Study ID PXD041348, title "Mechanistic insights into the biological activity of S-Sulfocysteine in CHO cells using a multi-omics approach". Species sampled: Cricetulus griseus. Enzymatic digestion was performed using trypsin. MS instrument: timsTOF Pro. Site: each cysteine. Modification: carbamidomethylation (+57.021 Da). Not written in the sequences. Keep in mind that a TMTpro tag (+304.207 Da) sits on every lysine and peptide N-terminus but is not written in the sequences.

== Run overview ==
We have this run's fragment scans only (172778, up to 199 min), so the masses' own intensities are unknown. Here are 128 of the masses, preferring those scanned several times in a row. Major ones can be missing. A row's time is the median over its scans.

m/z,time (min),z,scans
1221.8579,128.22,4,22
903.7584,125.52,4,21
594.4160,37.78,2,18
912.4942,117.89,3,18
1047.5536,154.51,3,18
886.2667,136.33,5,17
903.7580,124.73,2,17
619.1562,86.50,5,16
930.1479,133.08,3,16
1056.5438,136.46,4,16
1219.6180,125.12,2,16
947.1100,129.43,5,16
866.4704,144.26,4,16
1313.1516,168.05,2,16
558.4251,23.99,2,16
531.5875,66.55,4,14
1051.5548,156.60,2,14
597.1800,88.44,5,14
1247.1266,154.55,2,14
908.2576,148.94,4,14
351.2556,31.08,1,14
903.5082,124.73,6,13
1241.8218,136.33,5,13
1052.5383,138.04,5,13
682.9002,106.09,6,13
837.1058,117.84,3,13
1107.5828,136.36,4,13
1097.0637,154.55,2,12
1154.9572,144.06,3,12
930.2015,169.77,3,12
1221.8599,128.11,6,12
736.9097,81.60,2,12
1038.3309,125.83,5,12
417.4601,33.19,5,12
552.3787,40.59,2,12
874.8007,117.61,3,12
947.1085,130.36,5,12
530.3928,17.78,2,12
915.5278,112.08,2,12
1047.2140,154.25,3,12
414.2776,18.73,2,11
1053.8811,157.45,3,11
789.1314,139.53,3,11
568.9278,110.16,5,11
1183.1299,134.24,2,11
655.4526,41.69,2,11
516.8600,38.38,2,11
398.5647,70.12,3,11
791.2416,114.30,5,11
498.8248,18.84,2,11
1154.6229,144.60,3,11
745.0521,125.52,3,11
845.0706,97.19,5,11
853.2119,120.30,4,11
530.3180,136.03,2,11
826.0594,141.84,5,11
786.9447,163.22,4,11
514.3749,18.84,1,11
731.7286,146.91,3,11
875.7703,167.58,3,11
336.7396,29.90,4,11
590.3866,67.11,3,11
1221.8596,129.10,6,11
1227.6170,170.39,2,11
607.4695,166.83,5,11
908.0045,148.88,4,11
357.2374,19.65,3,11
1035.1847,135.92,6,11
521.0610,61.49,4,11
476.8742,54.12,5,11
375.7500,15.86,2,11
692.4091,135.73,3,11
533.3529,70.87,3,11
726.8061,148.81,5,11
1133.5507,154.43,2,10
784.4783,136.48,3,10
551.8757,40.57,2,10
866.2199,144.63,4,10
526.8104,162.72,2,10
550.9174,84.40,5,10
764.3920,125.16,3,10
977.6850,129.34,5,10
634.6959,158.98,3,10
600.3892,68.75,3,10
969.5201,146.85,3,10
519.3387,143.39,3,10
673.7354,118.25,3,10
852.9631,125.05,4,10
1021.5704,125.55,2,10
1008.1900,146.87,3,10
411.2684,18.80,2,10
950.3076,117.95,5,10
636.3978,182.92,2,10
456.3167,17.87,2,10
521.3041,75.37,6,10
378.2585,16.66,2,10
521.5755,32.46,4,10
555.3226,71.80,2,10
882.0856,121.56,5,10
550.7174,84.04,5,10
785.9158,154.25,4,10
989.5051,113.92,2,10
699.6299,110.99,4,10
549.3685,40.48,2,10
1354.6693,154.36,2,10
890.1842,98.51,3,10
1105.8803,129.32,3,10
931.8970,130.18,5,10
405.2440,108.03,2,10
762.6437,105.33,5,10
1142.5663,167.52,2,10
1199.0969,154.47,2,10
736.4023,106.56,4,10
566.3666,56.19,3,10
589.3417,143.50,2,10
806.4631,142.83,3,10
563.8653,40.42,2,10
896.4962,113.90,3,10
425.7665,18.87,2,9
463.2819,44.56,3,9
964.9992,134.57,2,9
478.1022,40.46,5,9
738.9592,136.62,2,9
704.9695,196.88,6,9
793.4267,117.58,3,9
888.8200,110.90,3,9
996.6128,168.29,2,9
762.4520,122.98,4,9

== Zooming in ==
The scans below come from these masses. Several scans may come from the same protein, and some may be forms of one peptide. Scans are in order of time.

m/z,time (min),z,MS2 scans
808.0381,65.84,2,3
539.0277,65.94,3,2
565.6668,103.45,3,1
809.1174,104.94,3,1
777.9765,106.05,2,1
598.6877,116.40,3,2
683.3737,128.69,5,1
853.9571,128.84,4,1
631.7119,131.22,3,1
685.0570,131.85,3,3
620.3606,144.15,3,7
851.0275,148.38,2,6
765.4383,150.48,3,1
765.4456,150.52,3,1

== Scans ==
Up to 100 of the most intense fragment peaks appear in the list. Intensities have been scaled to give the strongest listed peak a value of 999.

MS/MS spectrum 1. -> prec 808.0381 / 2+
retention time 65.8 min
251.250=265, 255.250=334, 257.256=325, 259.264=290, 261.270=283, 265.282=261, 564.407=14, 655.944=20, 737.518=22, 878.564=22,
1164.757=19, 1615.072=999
Ions assigned:
| m/z | ion |
|---|---|
| 564.407 | y(2) |
| 737.518 | b(1) |
| 878.564 | y(6) |
| 1164.757 | b(6) |
| 1615.072 | p |
Suggested sequence: KAATALK
Est. probability: 90%
Source protein: Protein disulfide-isomerase A6 (Pdia6, A0A8C2MCQ6)

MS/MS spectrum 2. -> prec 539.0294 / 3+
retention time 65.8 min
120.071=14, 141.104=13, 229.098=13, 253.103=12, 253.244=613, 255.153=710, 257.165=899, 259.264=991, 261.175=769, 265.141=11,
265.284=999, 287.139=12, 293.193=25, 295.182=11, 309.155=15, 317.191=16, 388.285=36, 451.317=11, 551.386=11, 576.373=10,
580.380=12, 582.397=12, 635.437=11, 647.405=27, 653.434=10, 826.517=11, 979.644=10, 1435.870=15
Ions assigned:
| m/z | ion |
|---|---|
| 451.317 | y(1) |
| 635.437 | y(3) |
Suggested sequence: KAATALK
Est. probability: 90%
Source protein: Protein disulfide-isomerase A6 (Pdia6, A0A8C2MCQ6)

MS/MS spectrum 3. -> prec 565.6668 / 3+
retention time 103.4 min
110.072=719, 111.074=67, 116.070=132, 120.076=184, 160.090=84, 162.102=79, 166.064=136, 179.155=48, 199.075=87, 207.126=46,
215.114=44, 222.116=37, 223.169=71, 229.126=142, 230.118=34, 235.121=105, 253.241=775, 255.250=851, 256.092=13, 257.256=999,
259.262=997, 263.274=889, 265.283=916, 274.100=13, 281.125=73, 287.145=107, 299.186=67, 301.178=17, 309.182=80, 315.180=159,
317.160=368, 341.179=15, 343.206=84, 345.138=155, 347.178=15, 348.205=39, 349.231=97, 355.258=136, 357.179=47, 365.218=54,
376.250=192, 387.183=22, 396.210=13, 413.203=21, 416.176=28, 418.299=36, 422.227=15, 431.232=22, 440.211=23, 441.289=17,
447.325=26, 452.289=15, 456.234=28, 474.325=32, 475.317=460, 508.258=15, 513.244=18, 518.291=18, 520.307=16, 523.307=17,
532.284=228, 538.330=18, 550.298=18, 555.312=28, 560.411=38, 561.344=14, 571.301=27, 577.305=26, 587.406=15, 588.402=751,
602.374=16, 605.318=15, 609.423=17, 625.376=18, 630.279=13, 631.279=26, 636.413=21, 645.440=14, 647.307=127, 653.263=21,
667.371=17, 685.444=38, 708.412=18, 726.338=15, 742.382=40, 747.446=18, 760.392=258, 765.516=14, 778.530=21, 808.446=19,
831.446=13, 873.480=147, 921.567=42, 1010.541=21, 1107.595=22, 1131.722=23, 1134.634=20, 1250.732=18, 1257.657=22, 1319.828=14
Ions assigned:
| m/z | ion |
|---|---|
| 110.072 | immonium H |
| 111.074 | immonium H isotope |
| 215.114 | y(2)-NH3 |
| 256.092 | int(DTG-H2O) |
| 274.100 | int(DTG) |
| 345.138 | int(DTGA) |
| 376.250 | b(1) |
| 387.183 | int(LDTG) |
| 431.232 | y(5) |
| 447.325 | a(2) |
| 475.317 | b(2) |
| 532.284 | y(6) |
| 560.411 | a(3) |
| 588.402 | b(3) |
| 630.279 | y(7)-NH3 |
| 647.307 | y(7) |
| 685.444 | b(4) |
| 742.382 | y(8)-H2O |
| 760.392 | y(8) |
| 873.480 | y(9) |
| 1010.541 | y(10) |
| 1107.595 | y(11) |
Suggested sequence: AVLPHILDTGAAGR
Est. probability: 99%
Source protein: Protein disulfide-isomerase A6 (Pdia6, A0A8C2MCQ6)

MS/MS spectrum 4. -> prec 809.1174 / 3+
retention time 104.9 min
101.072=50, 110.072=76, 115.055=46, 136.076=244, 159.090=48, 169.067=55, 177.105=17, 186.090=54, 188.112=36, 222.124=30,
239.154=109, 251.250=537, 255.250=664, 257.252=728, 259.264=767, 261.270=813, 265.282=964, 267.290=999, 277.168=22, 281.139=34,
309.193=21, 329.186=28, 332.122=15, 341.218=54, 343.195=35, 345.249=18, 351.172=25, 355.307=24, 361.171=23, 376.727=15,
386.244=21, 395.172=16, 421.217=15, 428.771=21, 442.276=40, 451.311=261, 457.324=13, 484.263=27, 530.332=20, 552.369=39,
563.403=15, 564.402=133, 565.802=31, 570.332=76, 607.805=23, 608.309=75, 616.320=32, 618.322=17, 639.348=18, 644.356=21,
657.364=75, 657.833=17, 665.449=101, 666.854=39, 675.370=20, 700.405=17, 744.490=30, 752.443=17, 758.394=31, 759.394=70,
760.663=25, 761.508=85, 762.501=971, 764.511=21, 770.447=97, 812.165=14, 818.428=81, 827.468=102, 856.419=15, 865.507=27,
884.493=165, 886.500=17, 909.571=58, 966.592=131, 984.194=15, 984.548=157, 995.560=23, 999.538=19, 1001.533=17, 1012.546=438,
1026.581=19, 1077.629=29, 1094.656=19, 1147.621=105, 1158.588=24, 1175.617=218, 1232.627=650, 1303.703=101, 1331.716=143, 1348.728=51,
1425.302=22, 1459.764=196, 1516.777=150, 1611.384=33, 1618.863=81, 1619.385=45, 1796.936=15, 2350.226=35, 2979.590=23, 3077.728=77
Ions assigned:
| m/z | ion |
|---|---|
| 101.072 | immonium Q |
| 110.072 | immonium H |
| 136.076 | immonium Y |
| 329.186 | b(3)++ |
| 376.727 | b(4)-H2O++ |
| 442.276 | b(1) |
| 451.311 | y(1) |
| 564.402 | y(2) |
| 570.332 | b(2) |
| 607.805 | b(9)-H2O++ |
| 608.309 | b(9)-NH3++ |
| 639.348 | b(3)-H2O |
| 657.364 | b(3) |
| 657.833 | b(10)-NH3++ |
| 665.449 | y(3) |
| 744.490 | y(4)-H2O |
| 752.443 | b(4)-H2O |
| 762.501 | y(4) |
| 770.447 | b(4) |
| 827.468 | b(5) |
| 884.493 | b(6) |
| 909.571 | y(5) |
| 966.592 | y(6) |
| 984.548 | a(7) |
| 1012.546 | b(7) |
| 1077.629 | y(7)-NH3 |
| 1094.656 | y(7) |
| 1147.621 | a(8) |
| 1158.588 | b(8)-NH3 |
| 1175.617 | b(8) |
| 1232.627 | b(9) |
| 1303.703 | a(10) |
| 1331.716 | b(10) |
| 1459.764 | b(11) |
| 1516.777 | b(12) |
Suggested sequence: HQSLGGQYGVQGFPTIK
Est. probability: 99%
Source protein: Protein disulfide-isomerase A6 (Pdia6, A0A8C2MCQ6)

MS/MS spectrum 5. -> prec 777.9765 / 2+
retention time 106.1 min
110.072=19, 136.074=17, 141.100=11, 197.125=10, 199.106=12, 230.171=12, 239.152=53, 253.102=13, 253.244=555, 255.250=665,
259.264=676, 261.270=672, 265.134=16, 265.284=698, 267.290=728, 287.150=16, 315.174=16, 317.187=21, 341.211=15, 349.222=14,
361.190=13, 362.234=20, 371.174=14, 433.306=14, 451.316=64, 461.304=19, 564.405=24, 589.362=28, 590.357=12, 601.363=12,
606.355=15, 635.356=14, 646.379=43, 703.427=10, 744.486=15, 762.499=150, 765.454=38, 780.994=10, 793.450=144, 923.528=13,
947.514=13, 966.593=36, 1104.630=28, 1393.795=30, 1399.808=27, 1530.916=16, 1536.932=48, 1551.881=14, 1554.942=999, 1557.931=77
Compared with scan 4, the neutral mass is about 870.39 Da lighter. Recurring here: that scan's y(1), y(2), y(4) and y(6). Shifted by that mass: scan 4's b(9) to 362.234 (b(1) here), b(11) to 589.362 (b(3) here), b(12) to 646.379 (b(4) here).
Ions assigned:
| m/z | ion |
|---|---|
| 362.234 | b(1) |
| 433.306 | a(2) |
| 451.316 | y(1) |
| 461.304 | b(2) |
| 564.405 | y(2) |
| 589.362 | b(3) |
| 646.379 | b(4) |
| 744.486 | y(4)-H2O |
| 762.499 | y(4) |
| 765.454 | a(5) |
| 793.450 | b(5) |
| 966.593 | y(6) |
| 1104.630 | b(8) |
| 1554.942 | p |
Suggested sequence: GVQGFPTIK
Est. probability: 90%
Source protein: Protein disulfide-isomerase A6 (Pdia6, A0A8C2MCQ6)

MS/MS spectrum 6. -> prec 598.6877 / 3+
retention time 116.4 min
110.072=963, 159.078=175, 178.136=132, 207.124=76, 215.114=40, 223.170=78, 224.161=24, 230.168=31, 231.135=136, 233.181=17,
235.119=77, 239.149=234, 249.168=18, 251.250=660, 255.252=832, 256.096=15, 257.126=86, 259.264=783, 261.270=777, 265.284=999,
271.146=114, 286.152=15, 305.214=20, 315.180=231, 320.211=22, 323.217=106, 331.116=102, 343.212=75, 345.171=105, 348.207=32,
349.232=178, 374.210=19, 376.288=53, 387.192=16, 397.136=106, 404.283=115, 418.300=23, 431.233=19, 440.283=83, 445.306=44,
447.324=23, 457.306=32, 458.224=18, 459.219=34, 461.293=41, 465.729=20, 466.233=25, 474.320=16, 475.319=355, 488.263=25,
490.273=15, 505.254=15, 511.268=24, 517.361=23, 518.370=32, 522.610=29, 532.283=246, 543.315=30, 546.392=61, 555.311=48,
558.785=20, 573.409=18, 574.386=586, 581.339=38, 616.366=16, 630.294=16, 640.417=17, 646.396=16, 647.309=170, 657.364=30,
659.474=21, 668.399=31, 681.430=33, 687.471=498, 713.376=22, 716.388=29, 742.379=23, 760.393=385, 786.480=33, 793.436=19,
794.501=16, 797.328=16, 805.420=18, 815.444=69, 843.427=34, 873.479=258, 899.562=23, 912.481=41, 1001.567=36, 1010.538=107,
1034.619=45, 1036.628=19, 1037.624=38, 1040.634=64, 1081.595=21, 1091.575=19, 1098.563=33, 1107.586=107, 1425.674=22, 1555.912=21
Relative to scan 3, this peptide measures about 99.06 Da heavier. Recurring here: that scan's y(5), y(6), y(7), y(8), y(9), y(10) and y(11). Moved by the same mass: scan 3's b(1) to 475.319 (b(2) here), b(2) to 574.386 (b(3) here), b(3) to 687.471 (b(4) here).
Ions assigned:
| m/z | ion |
|---|---|
| 110.072 | immonium H |
| 215.114 | y(2)-NH3 |
| 257.126 | int(GAAG) |
| 286.152 | y(3)-NH3 |
| 305.214 | cleaved tag |
| 374.210 | y(4) |
| 376.288 | a(1) |
| 404.283 | b(1) |
| 431.233 | y(5) |
| 447.324 | a(2) |
| 457.306 | b(2)-H2O |
| 461.293 | b(6)++ |
| 475.319 | b(2) |
| 532.283 | y(6) |
| 546.392 | a(3) |
| 574.386 | b(3) |
| 647.309 | y(7) |
| 659.474 | a(4) |
| 687.471 | b(4) |
| 742.379 | y(8)-H2O |
| 760.393 | y(8) |
| 873.479 | y(9) |
| 1010.538 | y(10) |
| 1107.586 | y(11) |
Suggested sequence: VAVLPHILDTGAAGR
Est. probability: 99%
Source protein: Protein disulfide-isomerase A6 (Pdia6, A0A8C2MCQ6)

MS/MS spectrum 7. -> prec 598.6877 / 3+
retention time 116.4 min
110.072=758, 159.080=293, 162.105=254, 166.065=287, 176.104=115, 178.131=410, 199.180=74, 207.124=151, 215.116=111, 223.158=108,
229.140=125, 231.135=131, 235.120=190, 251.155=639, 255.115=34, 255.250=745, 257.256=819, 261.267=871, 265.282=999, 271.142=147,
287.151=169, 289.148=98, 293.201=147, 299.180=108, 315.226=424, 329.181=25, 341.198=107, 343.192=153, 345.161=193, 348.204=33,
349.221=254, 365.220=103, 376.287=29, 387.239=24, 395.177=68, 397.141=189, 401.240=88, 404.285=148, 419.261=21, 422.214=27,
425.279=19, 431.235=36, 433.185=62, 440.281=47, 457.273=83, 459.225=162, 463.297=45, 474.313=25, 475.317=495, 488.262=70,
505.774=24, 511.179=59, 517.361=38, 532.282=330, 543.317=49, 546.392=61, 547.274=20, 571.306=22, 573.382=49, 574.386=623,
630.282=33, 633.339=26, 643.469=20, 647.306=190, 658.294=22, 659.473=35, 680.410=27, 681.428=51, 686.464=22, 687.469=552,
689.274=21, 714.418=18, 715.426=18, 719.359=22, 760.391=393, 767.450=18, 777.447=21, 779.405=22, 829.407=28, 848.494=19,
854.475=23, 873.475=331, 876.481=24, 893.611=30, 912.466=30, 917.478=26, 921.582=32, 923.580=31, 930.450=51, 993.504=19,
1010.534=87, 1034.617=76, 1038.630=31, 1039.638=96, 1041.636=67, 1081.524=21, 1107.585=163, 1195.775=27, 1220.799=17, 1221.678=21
Same precursor as scan 6 and at about the same time. The peaks in common include that scan's b(4), y(5), y(6), y(7), y(8), y(9), y(10) and y(11).
Ions assigned:
| m/z | ion |
|---|---|
| 110.072 | immonium H |
| 215.116 | y(2)-NH3 |
| 348.204 | int(LPH) |
| 376.287 | a(1) |
| 404.285 | b(1) |
| 431.235 | y(5) |
| 475.317 | b(2) |
| 505.774 | y(10)++ |
| 532.282 | y(6) |
| 546.392 | a(3) |
| 574.386 | b(3) |
| 630.282 | y(7)-NH3 |
| 647.306 | y(7) |
| 659.473 | a(4) |
| 687.469 | b(4) |
| 760.391 | y(8) |
| 873.475 | y(9) |
| 921.582 | b(6) |
| 993.504 | y(10)-NH3 |
| 1010.534 | y(10) |
| 1107.585 | y(11) |
Suggested sequence: VAVLPHILDTGAAGR
Est. probability: 99%
Source protein: Protein disulfide-isomerase A6 (Pdia6, A0A8C2MCQ6)

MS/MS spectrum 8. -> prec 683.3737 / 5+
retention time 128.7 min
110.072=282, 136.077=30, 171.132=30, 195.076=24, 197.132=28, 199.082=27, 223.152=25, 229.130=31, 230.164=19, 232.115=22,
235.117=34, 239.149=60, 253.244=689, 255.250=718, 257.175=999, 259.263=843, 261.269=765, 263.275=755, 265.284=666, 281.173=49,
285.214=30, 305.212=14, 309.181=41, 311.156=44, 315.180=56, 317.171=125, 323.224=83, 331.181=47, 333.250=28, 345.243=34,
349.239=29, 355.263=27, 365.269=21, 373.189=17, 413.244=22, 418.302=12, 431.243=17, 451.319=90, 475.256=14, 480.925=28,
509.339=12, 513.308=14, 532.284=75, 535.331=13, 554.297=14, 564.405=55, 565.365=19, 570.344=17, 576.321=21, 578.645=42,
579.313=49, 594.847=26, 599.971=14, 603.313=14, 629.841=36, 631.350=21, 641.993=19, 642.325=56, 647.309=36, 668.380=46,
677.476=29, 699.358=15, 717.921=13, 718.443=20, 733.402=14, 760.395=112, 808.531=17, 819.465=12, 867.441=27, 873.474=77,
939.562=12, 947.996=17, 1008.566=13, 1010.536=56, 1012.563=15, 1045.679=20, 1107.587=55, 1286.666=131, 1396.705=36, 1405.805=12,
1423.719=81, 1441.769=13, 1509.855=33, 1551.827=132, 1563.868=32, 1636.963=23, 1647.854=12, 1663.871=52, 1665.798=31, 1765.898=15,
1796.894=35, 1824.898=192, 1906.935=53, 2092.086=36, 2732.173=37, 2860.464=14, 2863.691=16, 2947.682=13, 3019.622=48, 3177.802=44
Relative to scan 6, the neutral mass is about 1618.79 Da heavier. Recurring here: that scan's y(6), y(7), y(8), y(9), y(10) and y(11).
Ions assigned:
| m/z | ion |
|---|---|
| 110.072 | immonium H |
| 305.212 | cleaved tag |
| 532.284 | y(6) |
| 554.297 | y(11)++ |
| 579.313 | b(4)++ |
| 641.993 | b(10)+++ |
| 647.309 | y(7) |
| 760.395 | y(8) |
| 873.474 | y(9) |
| 1010.536 | y(10) |
| 1107.587 | y(11) |
| 1286.666 | b(5) |
| 1423.719 | b(6) |
| 1647.854 | b(8)-NH3 |
| 1796.894 | a(9) |
| 1824.898 | b(9) |
| 1906.935 | b(10)-NH3 |
Suggested sequence: KMCEEHQLCVVAVLPHILDTGAAGR
Est. probability: 90%
Source protein: Protein disulfide-isomerase A6 (Pdia6, A0A8C2MCQ6)

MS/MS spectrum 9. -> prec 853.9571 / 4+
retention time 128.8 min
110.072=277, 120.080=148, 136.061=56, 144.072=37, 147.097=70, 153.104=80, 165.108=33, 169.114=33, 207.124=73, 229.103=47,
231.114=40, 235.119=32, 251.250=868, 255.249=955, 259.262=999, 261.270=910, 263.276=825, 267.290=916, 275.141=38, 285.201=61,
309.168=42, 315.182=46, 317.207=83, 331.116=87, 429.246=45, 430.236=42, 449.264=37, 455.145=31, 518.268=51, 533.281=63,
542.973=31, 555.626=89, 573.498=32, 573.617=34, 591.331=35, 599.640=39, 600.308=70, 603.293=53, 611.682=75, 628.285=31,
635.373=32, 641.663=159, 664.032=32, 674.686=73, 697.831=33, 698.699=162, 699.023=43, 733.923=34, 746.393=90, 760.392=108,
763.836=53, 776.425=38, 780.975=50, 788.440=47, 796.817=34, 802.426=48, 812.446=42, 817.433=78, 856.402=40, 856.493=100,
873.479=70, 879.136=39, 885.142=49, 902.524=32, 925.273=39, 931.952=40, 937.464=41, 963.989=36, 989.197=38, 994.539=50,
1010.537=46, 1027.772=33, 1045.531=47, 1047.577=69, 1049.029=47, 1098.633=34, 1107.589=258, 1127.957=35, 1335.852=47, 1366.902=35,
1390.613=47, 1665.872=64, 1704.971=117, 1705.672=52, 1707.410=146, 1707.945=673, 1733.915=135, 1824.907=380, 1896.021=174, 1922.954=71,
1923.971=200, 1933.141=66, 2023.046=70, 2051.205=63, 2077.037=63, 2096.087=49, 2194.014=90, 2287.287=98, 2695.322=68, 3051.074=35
Same neutral mass as scan 8, at another charge and at about the same time. The peaks in common include that scan's b(9), y(8), y(9), y(10) and y(11).
Ions assigned:
| m/z | ion |
|---|---|
| 110.072 | immonium H |
| 555.626 | b(8)+++ |
| 664.032 | y(19)+++ |
| 698.699 | b(12)+++ |
| 760.392 | y(8) |
| 873.479 | y(9) |
| 885.142 | b(17)+++ |
| 1010.537 | y(10) |
| 1107.589 | y(11) |
| 1824.907 | b(9) |
| 1923.971 | b(10) |
| 2023.046 | b(11) |
| 2077.037 | b(12)-NH3 |
Suggested sequence: KMCEEHQLCVVAVLPHILDTGAAGR
Est. probability: 90%
Source protein: Protein disulfide-isomerase A6 (Pdia6, A0A8C2MCQ6)

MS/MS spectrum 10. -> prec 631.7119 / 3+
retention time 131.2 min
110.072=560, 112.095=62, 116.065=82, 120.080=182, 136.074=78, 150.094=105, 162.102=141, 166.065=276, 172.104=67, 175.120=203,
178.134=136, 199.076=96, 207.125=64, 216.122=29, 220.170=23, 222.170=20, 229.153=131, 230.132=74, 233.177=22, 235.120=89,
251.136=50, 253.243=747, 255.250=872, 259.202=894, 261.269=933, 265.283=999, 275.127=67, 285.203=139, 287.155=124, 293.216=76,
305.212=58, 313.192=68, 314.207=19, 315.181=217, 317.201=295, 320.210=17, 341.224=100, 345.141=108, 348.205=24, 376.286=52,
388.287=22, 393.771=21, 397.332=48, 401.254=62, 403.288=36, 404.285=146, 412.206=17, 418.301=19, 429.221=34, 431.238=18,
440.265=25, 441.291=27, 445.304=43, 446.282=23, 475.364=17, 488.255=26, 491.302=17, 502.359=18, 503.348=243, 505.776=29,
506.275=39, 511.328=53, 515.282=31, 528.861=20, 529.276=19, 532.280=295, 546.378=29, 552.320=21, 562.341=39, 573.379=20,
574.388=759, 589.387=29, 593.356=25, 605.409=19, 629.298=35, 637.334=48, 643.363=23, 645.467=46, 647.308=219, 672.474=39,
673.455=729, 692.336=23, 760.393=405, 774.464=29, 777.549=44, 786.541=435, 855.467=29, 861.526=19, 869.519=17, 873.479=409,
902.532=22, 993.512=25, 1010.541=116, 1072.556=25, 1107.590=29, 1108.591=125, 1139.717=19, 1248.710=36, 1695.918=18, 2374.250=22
Relative to scan 6, the neutral mass is about 99.07 Da heavier. Recurring here: scan 6's b(1), y(5), y(6), y(7), y(8), y(9), y(10) and y(11). Moved by the same mass: that scan's b(2) to 574.388 (b(3) here), b(3) to 673.455 (b(4) here), b(4) to 786.541 (b(5) here).
Ions assigned:
| m/z | ion |
|---|---|
| 110.072 | immonium H |
| 175.120 | y(1) |
| 216.122 | y(5)++ |
| 305.212 | cleaved tag |
| 345.141 | int(DTGA) |
| 348.205 | int(LPH) |
| 376.286 | a(1) |
| 404.285 | b(1) |
| 431.238 | y(5) |
| 475.364 | a(2) |
| 503.348 | b(2) |
| 505.776 | y(10)++ |
| 532.280 | y(6) |
| 574.388 | b(3) |
| 629.298 | y(7)-H2O |
| 647.308 | y(7) |
| 673.455 | b(4) |
| 760.393 | y(8) |
| 786.541 | b(5) |
| 855.467 | y(9)-H2O |
| 873.479 | y(9) |
| 993.512 | y(10)-NH3 |
| 1010.541 | y(10) |
| 1107.590 | y(11) |
Suggested sequence: VVAVLPHILDTGAAGR
Est. probability: 99%
Source protein: Protein disulfide-isomerase A6 (Pdia6, A0A8C2MCQ6)

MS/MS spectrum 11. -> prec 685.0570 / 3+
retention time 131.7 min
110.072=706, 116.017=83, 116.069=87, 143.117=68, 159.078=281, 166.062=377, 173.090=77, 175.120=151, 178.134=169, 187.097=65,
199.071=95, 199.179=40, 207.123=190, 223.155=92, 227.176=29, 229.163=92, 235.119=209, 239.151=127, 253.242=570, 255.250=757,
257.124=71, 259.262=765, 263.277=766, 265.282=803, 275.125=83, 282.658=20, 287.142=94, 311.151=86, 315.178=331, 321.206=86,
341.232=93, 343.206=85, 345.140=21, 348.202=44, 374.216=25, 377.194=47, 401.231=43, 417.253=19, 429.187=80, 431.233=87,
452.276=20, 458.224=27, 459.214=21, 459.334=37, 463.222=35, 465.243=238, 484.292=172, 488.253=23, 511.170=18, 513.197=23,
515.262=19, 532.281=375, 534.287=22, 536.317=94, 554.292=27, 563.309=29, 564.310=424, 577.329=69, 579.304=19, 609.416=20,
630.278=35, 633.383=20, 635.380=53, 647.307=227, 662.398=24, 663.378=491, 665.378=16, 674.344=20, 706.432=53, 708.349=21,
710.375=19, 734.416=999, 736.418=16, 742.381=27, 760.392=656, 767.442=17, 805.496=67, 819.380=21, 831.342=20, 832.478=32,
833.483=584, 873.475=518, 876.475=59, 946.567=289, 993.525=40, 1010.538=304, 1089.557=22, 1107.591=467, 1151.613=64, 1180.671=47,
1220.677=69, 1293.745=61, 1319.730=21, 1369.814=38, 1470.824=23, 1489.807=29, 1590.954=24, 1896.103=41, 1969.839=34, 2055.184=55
Relative to scan 10, this peptide measures about 160.04 Da heavier. Shared peaks include scan 10's y(1), y(5), y(6), y(7), y(8), y(9), y(10) and y(11). Moved by the same mass: scan 10's b(1) to 564.310 (b(2) here), b(2) to 663.378 (b(3) here), b(3) to 734.416 (b(4) here), b(4) to 833.483 (b(5) here), b(5) to 946.567 (b(6) here).
Ions assigned:
| m/z | ion |
|---|---|
| 110.072 | immonium H |
| 175.120 | y(1) |
| 199.179 | int(IL-CO) |
| 207.123 | int(PH-CO) |
| 227.176 | int(IL) |
| 235.119 | int(PH) |
| 257.124 | int(GAAG) |
| 345.140 | int(DTGA) |
| 348.202 | int(LPH) |
| 374.216 | y(4) |
| 431.233 | y(5) |
| 465.243 | b(1) |
| 532.281 | y(6) |
| 536.317 | a(2) |
| 554.292 | y(11)++ |
| 564.310 | b(2) |
| 630.278 | y(7)-NH3 |
| 635.380 | a(3) |
| 647.307 | y(7) |
| 663.378 | b(3) |
| 734.416 | b(4) |
| 736.418 | y(15)-H2O++ |
| 742.381 | y(8)-H2O |
| 760.392 | y(8) |
| 833.483 | b(5) |
| 873.475 | y(9) |
| 946.567 | b(6) |
| 1010.538 | y(10) |
| 1107.591 | y(11) |
| 1180.671 | b(8) |
| 1220.677 | y(12) |
| 1319.730 | y(13) |
Suggested sequence: CVVAVLPHILDTGAAGR
Est. probability: 99%
Source protein: Protein disulfide-isomerase A6 (Pdia6, A0A8C2MCQ6)

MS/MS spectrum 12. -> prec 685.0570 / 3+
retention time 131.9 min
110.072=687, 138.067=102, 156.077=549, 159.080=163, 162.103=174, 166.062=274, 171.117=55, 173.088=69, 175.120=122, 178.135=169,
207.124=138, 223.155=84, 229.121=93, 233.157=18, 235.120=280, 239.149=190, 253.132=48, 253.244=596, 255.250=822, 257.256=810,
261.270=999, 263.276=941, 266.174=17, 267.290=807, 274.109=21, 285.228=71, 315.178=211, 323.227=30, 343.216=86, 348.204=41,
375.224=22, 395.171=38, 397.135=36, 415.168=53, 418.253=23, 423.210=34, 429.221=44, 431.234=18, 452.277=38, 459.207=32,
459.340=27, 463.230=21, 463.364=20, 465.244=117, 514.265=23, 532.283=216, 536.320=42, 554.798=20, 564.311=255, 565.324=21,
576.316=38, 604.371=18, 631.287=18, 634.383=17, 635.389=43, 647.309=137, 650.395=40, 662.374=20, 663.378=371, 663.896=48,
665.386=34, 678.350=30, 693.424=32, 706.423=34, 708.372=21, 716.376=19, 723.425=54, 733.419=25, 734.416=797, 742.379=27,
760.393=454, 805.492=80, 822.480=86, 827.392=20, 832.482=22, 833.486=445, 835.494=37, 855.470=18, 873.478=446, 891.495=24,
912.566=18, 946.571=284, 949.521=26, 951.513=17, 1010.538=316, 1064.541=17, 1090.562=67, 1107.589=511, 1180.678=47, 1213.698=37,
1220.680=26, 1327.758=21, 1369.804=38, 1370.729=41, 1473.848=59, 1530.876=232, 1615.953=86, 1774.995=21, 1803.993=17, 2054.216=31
Same precursor as scan 11 and at about the same time. Shared peaks include that scan's y(5), y(6), y(7), y(8), y(9), y(10), y(11) and y(12).
Ions assigned:
| m/z | ion |
|---|---|
| 110.072 | immonium H |
| 175.120 | y(1) |
| 348.204 | int(LPH) |
| 431.234 | y(5) |
| 465.244 | b(1) |
| 532.283 | y(6) |
| 536.320 | a(2) |
| 564.311 | b(2) |
| 576.316 | int(PHILD) |
| 635.389 | a(3) |
| 647.309 | y(7) |
| 663.378 | b(3) |
| 706.423 | a(4) |
| 734.416 | b(4) |
| 742.379 | y(8)-H2O |
| 760.393 | y(8) |
| 805.492 | a(5) |
| 833.486 | b(5) |
| 855.470 | y(9)-H2O |
| 873.478 | y(9) |
| 946.571 | b(6) |
| 1010.538 | y(10) |
| 1090.562 | y(11)-NH3 |
| 1107.589 | y(11) |
| 1180.678 | b(8) |
| 1220.680 | y(12) |
| 1803.993 | b(15)-H2O |
Suggested sequence: CVVAVLPHILDTGAAGR
Est. probability: 99%
Source protein: Protein disulfide-isomerase A6 (Pdia6, A0A8C2MCQ6)

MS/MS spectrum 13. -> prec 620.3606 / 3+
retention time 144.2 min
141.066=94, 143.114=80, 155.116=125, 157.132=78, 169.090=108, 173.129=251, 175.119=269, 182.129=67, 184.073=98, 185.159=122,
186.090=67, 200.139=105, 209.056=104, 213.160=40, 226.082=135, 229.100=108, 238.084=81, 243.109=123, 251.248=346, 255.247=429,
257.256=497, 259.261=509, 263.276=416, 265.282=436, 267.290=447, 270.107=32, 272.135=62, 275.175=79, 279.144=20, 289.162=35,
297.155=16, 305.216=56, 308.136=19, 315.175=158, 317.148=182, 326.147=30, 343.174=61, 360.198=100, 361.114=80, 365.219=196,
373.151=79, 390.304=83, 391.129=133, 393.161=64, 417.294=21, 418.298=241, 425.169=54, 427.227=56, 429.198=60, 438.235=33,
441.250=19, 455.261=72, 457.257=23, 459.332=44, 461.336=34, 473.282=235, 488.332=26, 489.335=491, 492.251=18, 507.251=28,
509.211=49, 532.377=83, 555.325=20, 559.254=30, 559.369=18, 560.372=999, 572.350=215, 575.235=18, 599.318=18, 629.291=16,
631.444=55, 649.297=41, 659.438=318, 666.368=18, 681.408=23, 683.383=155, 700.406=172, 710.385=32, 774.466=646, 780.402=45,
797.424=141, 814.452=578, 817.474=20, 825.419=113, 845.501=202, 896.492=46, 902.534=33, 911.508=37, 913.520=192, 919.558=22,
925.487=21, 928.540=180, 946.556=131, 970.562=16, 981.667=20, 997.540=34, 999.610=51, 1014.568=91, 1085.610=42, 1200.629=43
Ions assigned:
| m/z | ion |
|---|---|
| 175.119 | y(1) |
| 213.160 | int(VL) |
| 243.109 | int(NQ) |
| 272.135 | y(2)-NH3 |
| 289.162 | y(2) |
| 305.216 | cleaved tag |
| 343.174 | y(3)-NH3 |
| 360.198 | y(3) |
| 390.304 | a(1) |
| 418.298 | b(1) |
| 455.261 | int(NQVL) |
| 461.336 | a(2) |
| 473.282 | y(4) |
| 489.335 | b(2) |
| 532.377 | a(3) |
| 555.325 | y(5)-NH3 |
| 560.372 | b(3) |
| 572.350 | y(5) |
| 631.444 | a(4) |
| 659.438 | b(4) |
| 683.383 | y(6)-NH3 |
| 700.406 | y(6) |
| 774.466 | b(5) |
| 797.424 | y(7)-NH3 |
| 814.452 | y(7) |
| 845.501 | b(6) |
| 896.492 | y(8)-NH3 |
| 913.520 | y(8) |
| 928.540 | b(7)-H2O |
| 946.556 | b(7) |
| 997.540 | y(9)-NH3 |
| 1014.568 | y(9) |
| 1085.610 | y(10) |
| 1200.629 | y(11) |
Suggested sequence: LAAVDATVNQVLANR
Est. probability: 99%
Source protein: Protein disulfide-isomerase A6 (Pdia6, A0A8C2MCQ6)

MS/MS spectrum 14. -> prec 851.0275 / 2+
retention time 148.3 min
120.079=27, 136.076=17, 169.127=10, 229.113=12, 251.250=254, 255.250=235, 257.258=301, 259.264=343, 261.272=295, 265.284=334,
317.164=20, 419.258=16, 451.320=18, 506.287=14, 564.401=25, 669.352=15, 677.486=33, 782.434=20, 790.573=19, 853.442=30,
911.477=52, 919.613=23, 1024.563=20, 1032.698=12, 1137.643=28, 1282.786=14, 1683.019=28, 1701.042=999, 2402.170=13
Ions assigned:
| m/z | ion |
|---|---|
| 136.076 | immonium Y |
| 419.258 | b(1) |
| 451.320 | y(1) |
| 506.287 | b(2) |
| 564.401 | y(2) |
| 669.352 | b(3) |
| 677.486 | y(3) |
| 782.434 | b(4) |
| 790.573 | y(4) |
| 911.477 | b(5) |
| 919.613 | y(5) |
| 1024.563 | b(6) |
| 1032.698 | y(6) |
| 1137.643 | b(7) |
| 1282.786 | y(8) |
| 1701.042 | p |
Suggested sequence: NSYLEILLK
Est. probability: 90%
Source protein: Protein disulfide-isomerase A6 (Pdia6, A0A8C2MCQ6)

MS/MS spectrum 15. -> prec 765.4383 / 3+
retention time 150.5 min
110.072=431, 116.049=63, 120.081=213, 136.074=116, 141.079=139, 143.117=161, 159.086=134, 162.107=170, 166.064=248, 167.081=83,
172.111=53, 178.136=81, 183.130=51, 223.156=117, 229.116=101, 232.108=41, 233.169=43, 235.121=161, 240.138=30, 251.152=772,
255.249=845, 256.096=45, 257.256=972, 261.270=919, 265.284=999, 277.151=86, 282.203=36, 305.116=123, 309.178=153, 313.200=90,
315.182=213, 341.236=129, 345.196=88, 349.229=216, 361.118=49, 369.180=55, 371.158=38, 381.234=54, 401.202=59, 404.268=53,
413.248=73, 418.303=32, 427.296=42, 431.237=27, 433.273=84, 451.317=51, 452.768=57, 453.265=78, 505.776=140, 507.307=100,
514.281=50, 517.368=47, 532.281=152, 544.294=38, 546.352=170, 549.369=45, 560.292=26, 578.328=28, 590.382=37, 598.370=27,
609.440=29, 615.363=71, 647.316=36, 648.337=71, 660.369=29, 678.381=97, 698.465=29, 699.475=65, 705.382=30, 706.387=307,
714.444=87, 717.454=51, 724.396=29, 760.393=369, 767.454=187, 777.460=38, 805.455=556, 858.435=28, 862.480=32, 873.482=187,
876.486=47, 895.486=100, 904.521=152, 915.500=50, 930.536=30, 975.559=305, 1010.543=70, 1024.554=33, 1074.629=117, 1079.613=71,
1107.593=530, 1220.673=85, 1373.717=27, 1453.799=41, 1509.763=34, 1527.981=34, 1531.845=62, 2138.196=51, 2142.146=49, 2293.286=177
Relative to scan 11, the neutral mass is about 241.14 Da heavier. The peaks in common include scan 11's y(5), y(6), y(7), y(8), y(9), y(10), y(11) and y(12). Shifted by that mass: scan 11's b(1) to 706.387 (b(3) here), b(2) to 805.455 (b(4) here), b(3) to 904.521 (b(5) here), b(4) to 975.559 (b(6) here), b(5) to 1074.629 (b(7) here).
Ions assigned:
| m/z | ion |
|---|---|
| 110.072 | immonium H |
| 431.237 | y(5) |
| 433.273 | b(1) |
| 505.776 | y(10)++ |
| 514.281 | y(6)-H2O |
| 532.281 | y(6) |
| 546.352 | b(2) |
| 647.316 | y(7) |
| 660.369 | y(13)++ |
| 678.381 | a(3) |
| 706.387 | b(3) |
| 760.393 | y(8) |
| 777.460 | a(4) |
| 805.455 | b(4) |
| 873.482 | y(9) |
| 904.521 | b(5) |
| 975.559 | b(6) |
| 1010.543 | y(10) |
| 1074.629 | b(7) |
| 1107.593 | y(11) |
| 1220.673 | y(12) |
Suggested sequence: QLCVVAVLPHILDTGAAGR
Est. probability: 99%
Source protein: Protein disulfide-isomerase A6 (Pdia6, A0A8C2MCQ6)

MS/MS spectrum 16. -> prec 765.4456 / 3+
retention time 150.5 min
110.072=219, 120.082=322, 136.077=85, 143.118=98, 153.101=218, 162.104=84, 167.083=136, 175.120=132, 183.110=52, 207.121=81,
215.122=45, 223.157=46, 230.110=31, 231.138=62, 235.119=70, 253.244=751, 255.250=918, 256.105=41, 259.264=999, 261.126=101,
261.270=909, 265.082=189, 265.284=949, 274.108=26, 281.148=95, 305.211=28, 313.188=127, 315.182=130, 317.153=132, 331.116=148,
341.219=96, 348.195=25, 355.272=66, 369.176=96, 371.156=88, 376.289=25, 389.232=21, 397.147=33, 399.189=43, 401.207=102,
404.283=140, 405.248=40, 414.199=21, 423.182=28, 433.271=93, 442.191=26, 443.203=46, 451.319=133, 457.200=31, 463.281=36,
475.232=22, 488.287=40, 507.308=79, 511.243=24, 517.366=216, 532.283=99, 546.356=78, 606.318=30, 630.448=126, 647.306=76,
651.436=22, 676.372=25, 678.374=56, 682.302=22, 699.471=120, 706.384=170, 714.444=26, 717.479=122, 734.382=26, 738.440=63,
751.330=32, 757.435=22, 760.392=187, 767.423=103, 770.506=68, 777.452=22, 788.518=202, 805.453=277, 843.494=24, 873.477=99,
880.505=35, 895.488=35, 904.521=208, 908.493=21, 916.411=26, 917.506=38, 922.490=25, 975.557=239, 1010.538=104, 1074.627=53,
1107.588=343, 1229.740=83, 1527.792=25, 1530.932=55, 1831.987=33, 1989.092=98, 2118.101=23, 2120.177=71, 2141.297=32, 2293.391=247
Same precursor as scan 15 and at about the same time. The peaks in common include that scan's b(6), b(7), y(6), y(7), y(8), y(9), y(10) and y(11).
Ions assigned:
| m/z | ion |
|---|---|
| 110.072 | immonium H |
| 175.120 | y(1) |
| 305.211 | cleaved tag |
| 433.271 | b(1) |
| 532.283 | y(6) |
| 546.356 | b(2) |
| 647.306 | y(7) |
| 706.384 | b(3) |
| 760.392 | y(8) |
| 805.453 | b(4) |
| 873.477 | y(9) |
| 904.521 | b(5) |
| 975.557 | b(6) |
| 1010.538 | y(10) |
| 1074.627 | b(7) |
| 1107.588 | y(11) |
| 2120.177 | b(18) |
Suggested sequence: QLCVVAVLPHILDTGAAGR
Est. probability: 90%
Source protein: Protein disulfide-isomerase A6 (Pdia6, A0A8C2MCQ6)

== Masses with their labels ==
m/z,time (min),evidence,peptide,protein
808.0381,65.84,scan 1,KAATALK,Pdia6
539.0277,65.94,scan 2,KAATALK,Pdia6
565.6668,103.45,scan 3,AVLPHILDTGAAGR,Pdia6
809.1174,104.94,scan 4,HQSLGGQYGVQGFPTIK,Pdia6
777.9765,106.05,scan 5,GVQGFPTIK,Pdia6
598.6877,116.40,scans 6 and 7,VAVLPHILDTGAAGR,Pdia6
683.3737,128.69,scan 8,KMCEEHQLCVVAVLPHILDTGAAGR,Pdia6
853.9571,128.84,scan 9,KMCEEHQLCVVAVLPHILDTGAAGR,Pdia6
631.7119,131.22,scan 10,VVAVLPHILDTGAAGR,Pdia6
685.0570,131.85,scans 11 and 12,CVVAVLPHILDTGAAGR,Pdia6
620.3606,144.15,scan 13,LAAVDATVNQVLANR,Pdia6
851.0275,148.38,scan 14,NSYLEILLK,Pdia6
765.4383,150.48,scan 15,QLCVVAVLPHILDTGAAGR,Pdia6
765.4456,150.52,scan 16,QLCVVAVLPHILDTGAAGR,Pdia6

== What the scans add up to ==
- Scans 1, 2, 3, 4, 5, 6, 7, 8, 9, 10, 11, 12, 13, 14, 15 and 16: 11 peptides of Protein disulfide-isomerase A6 (Pdia6, A0A8C2MCQ6). These scans cover residues 72-78, 91-107, 222-236 and 294-327 of its 445 residues.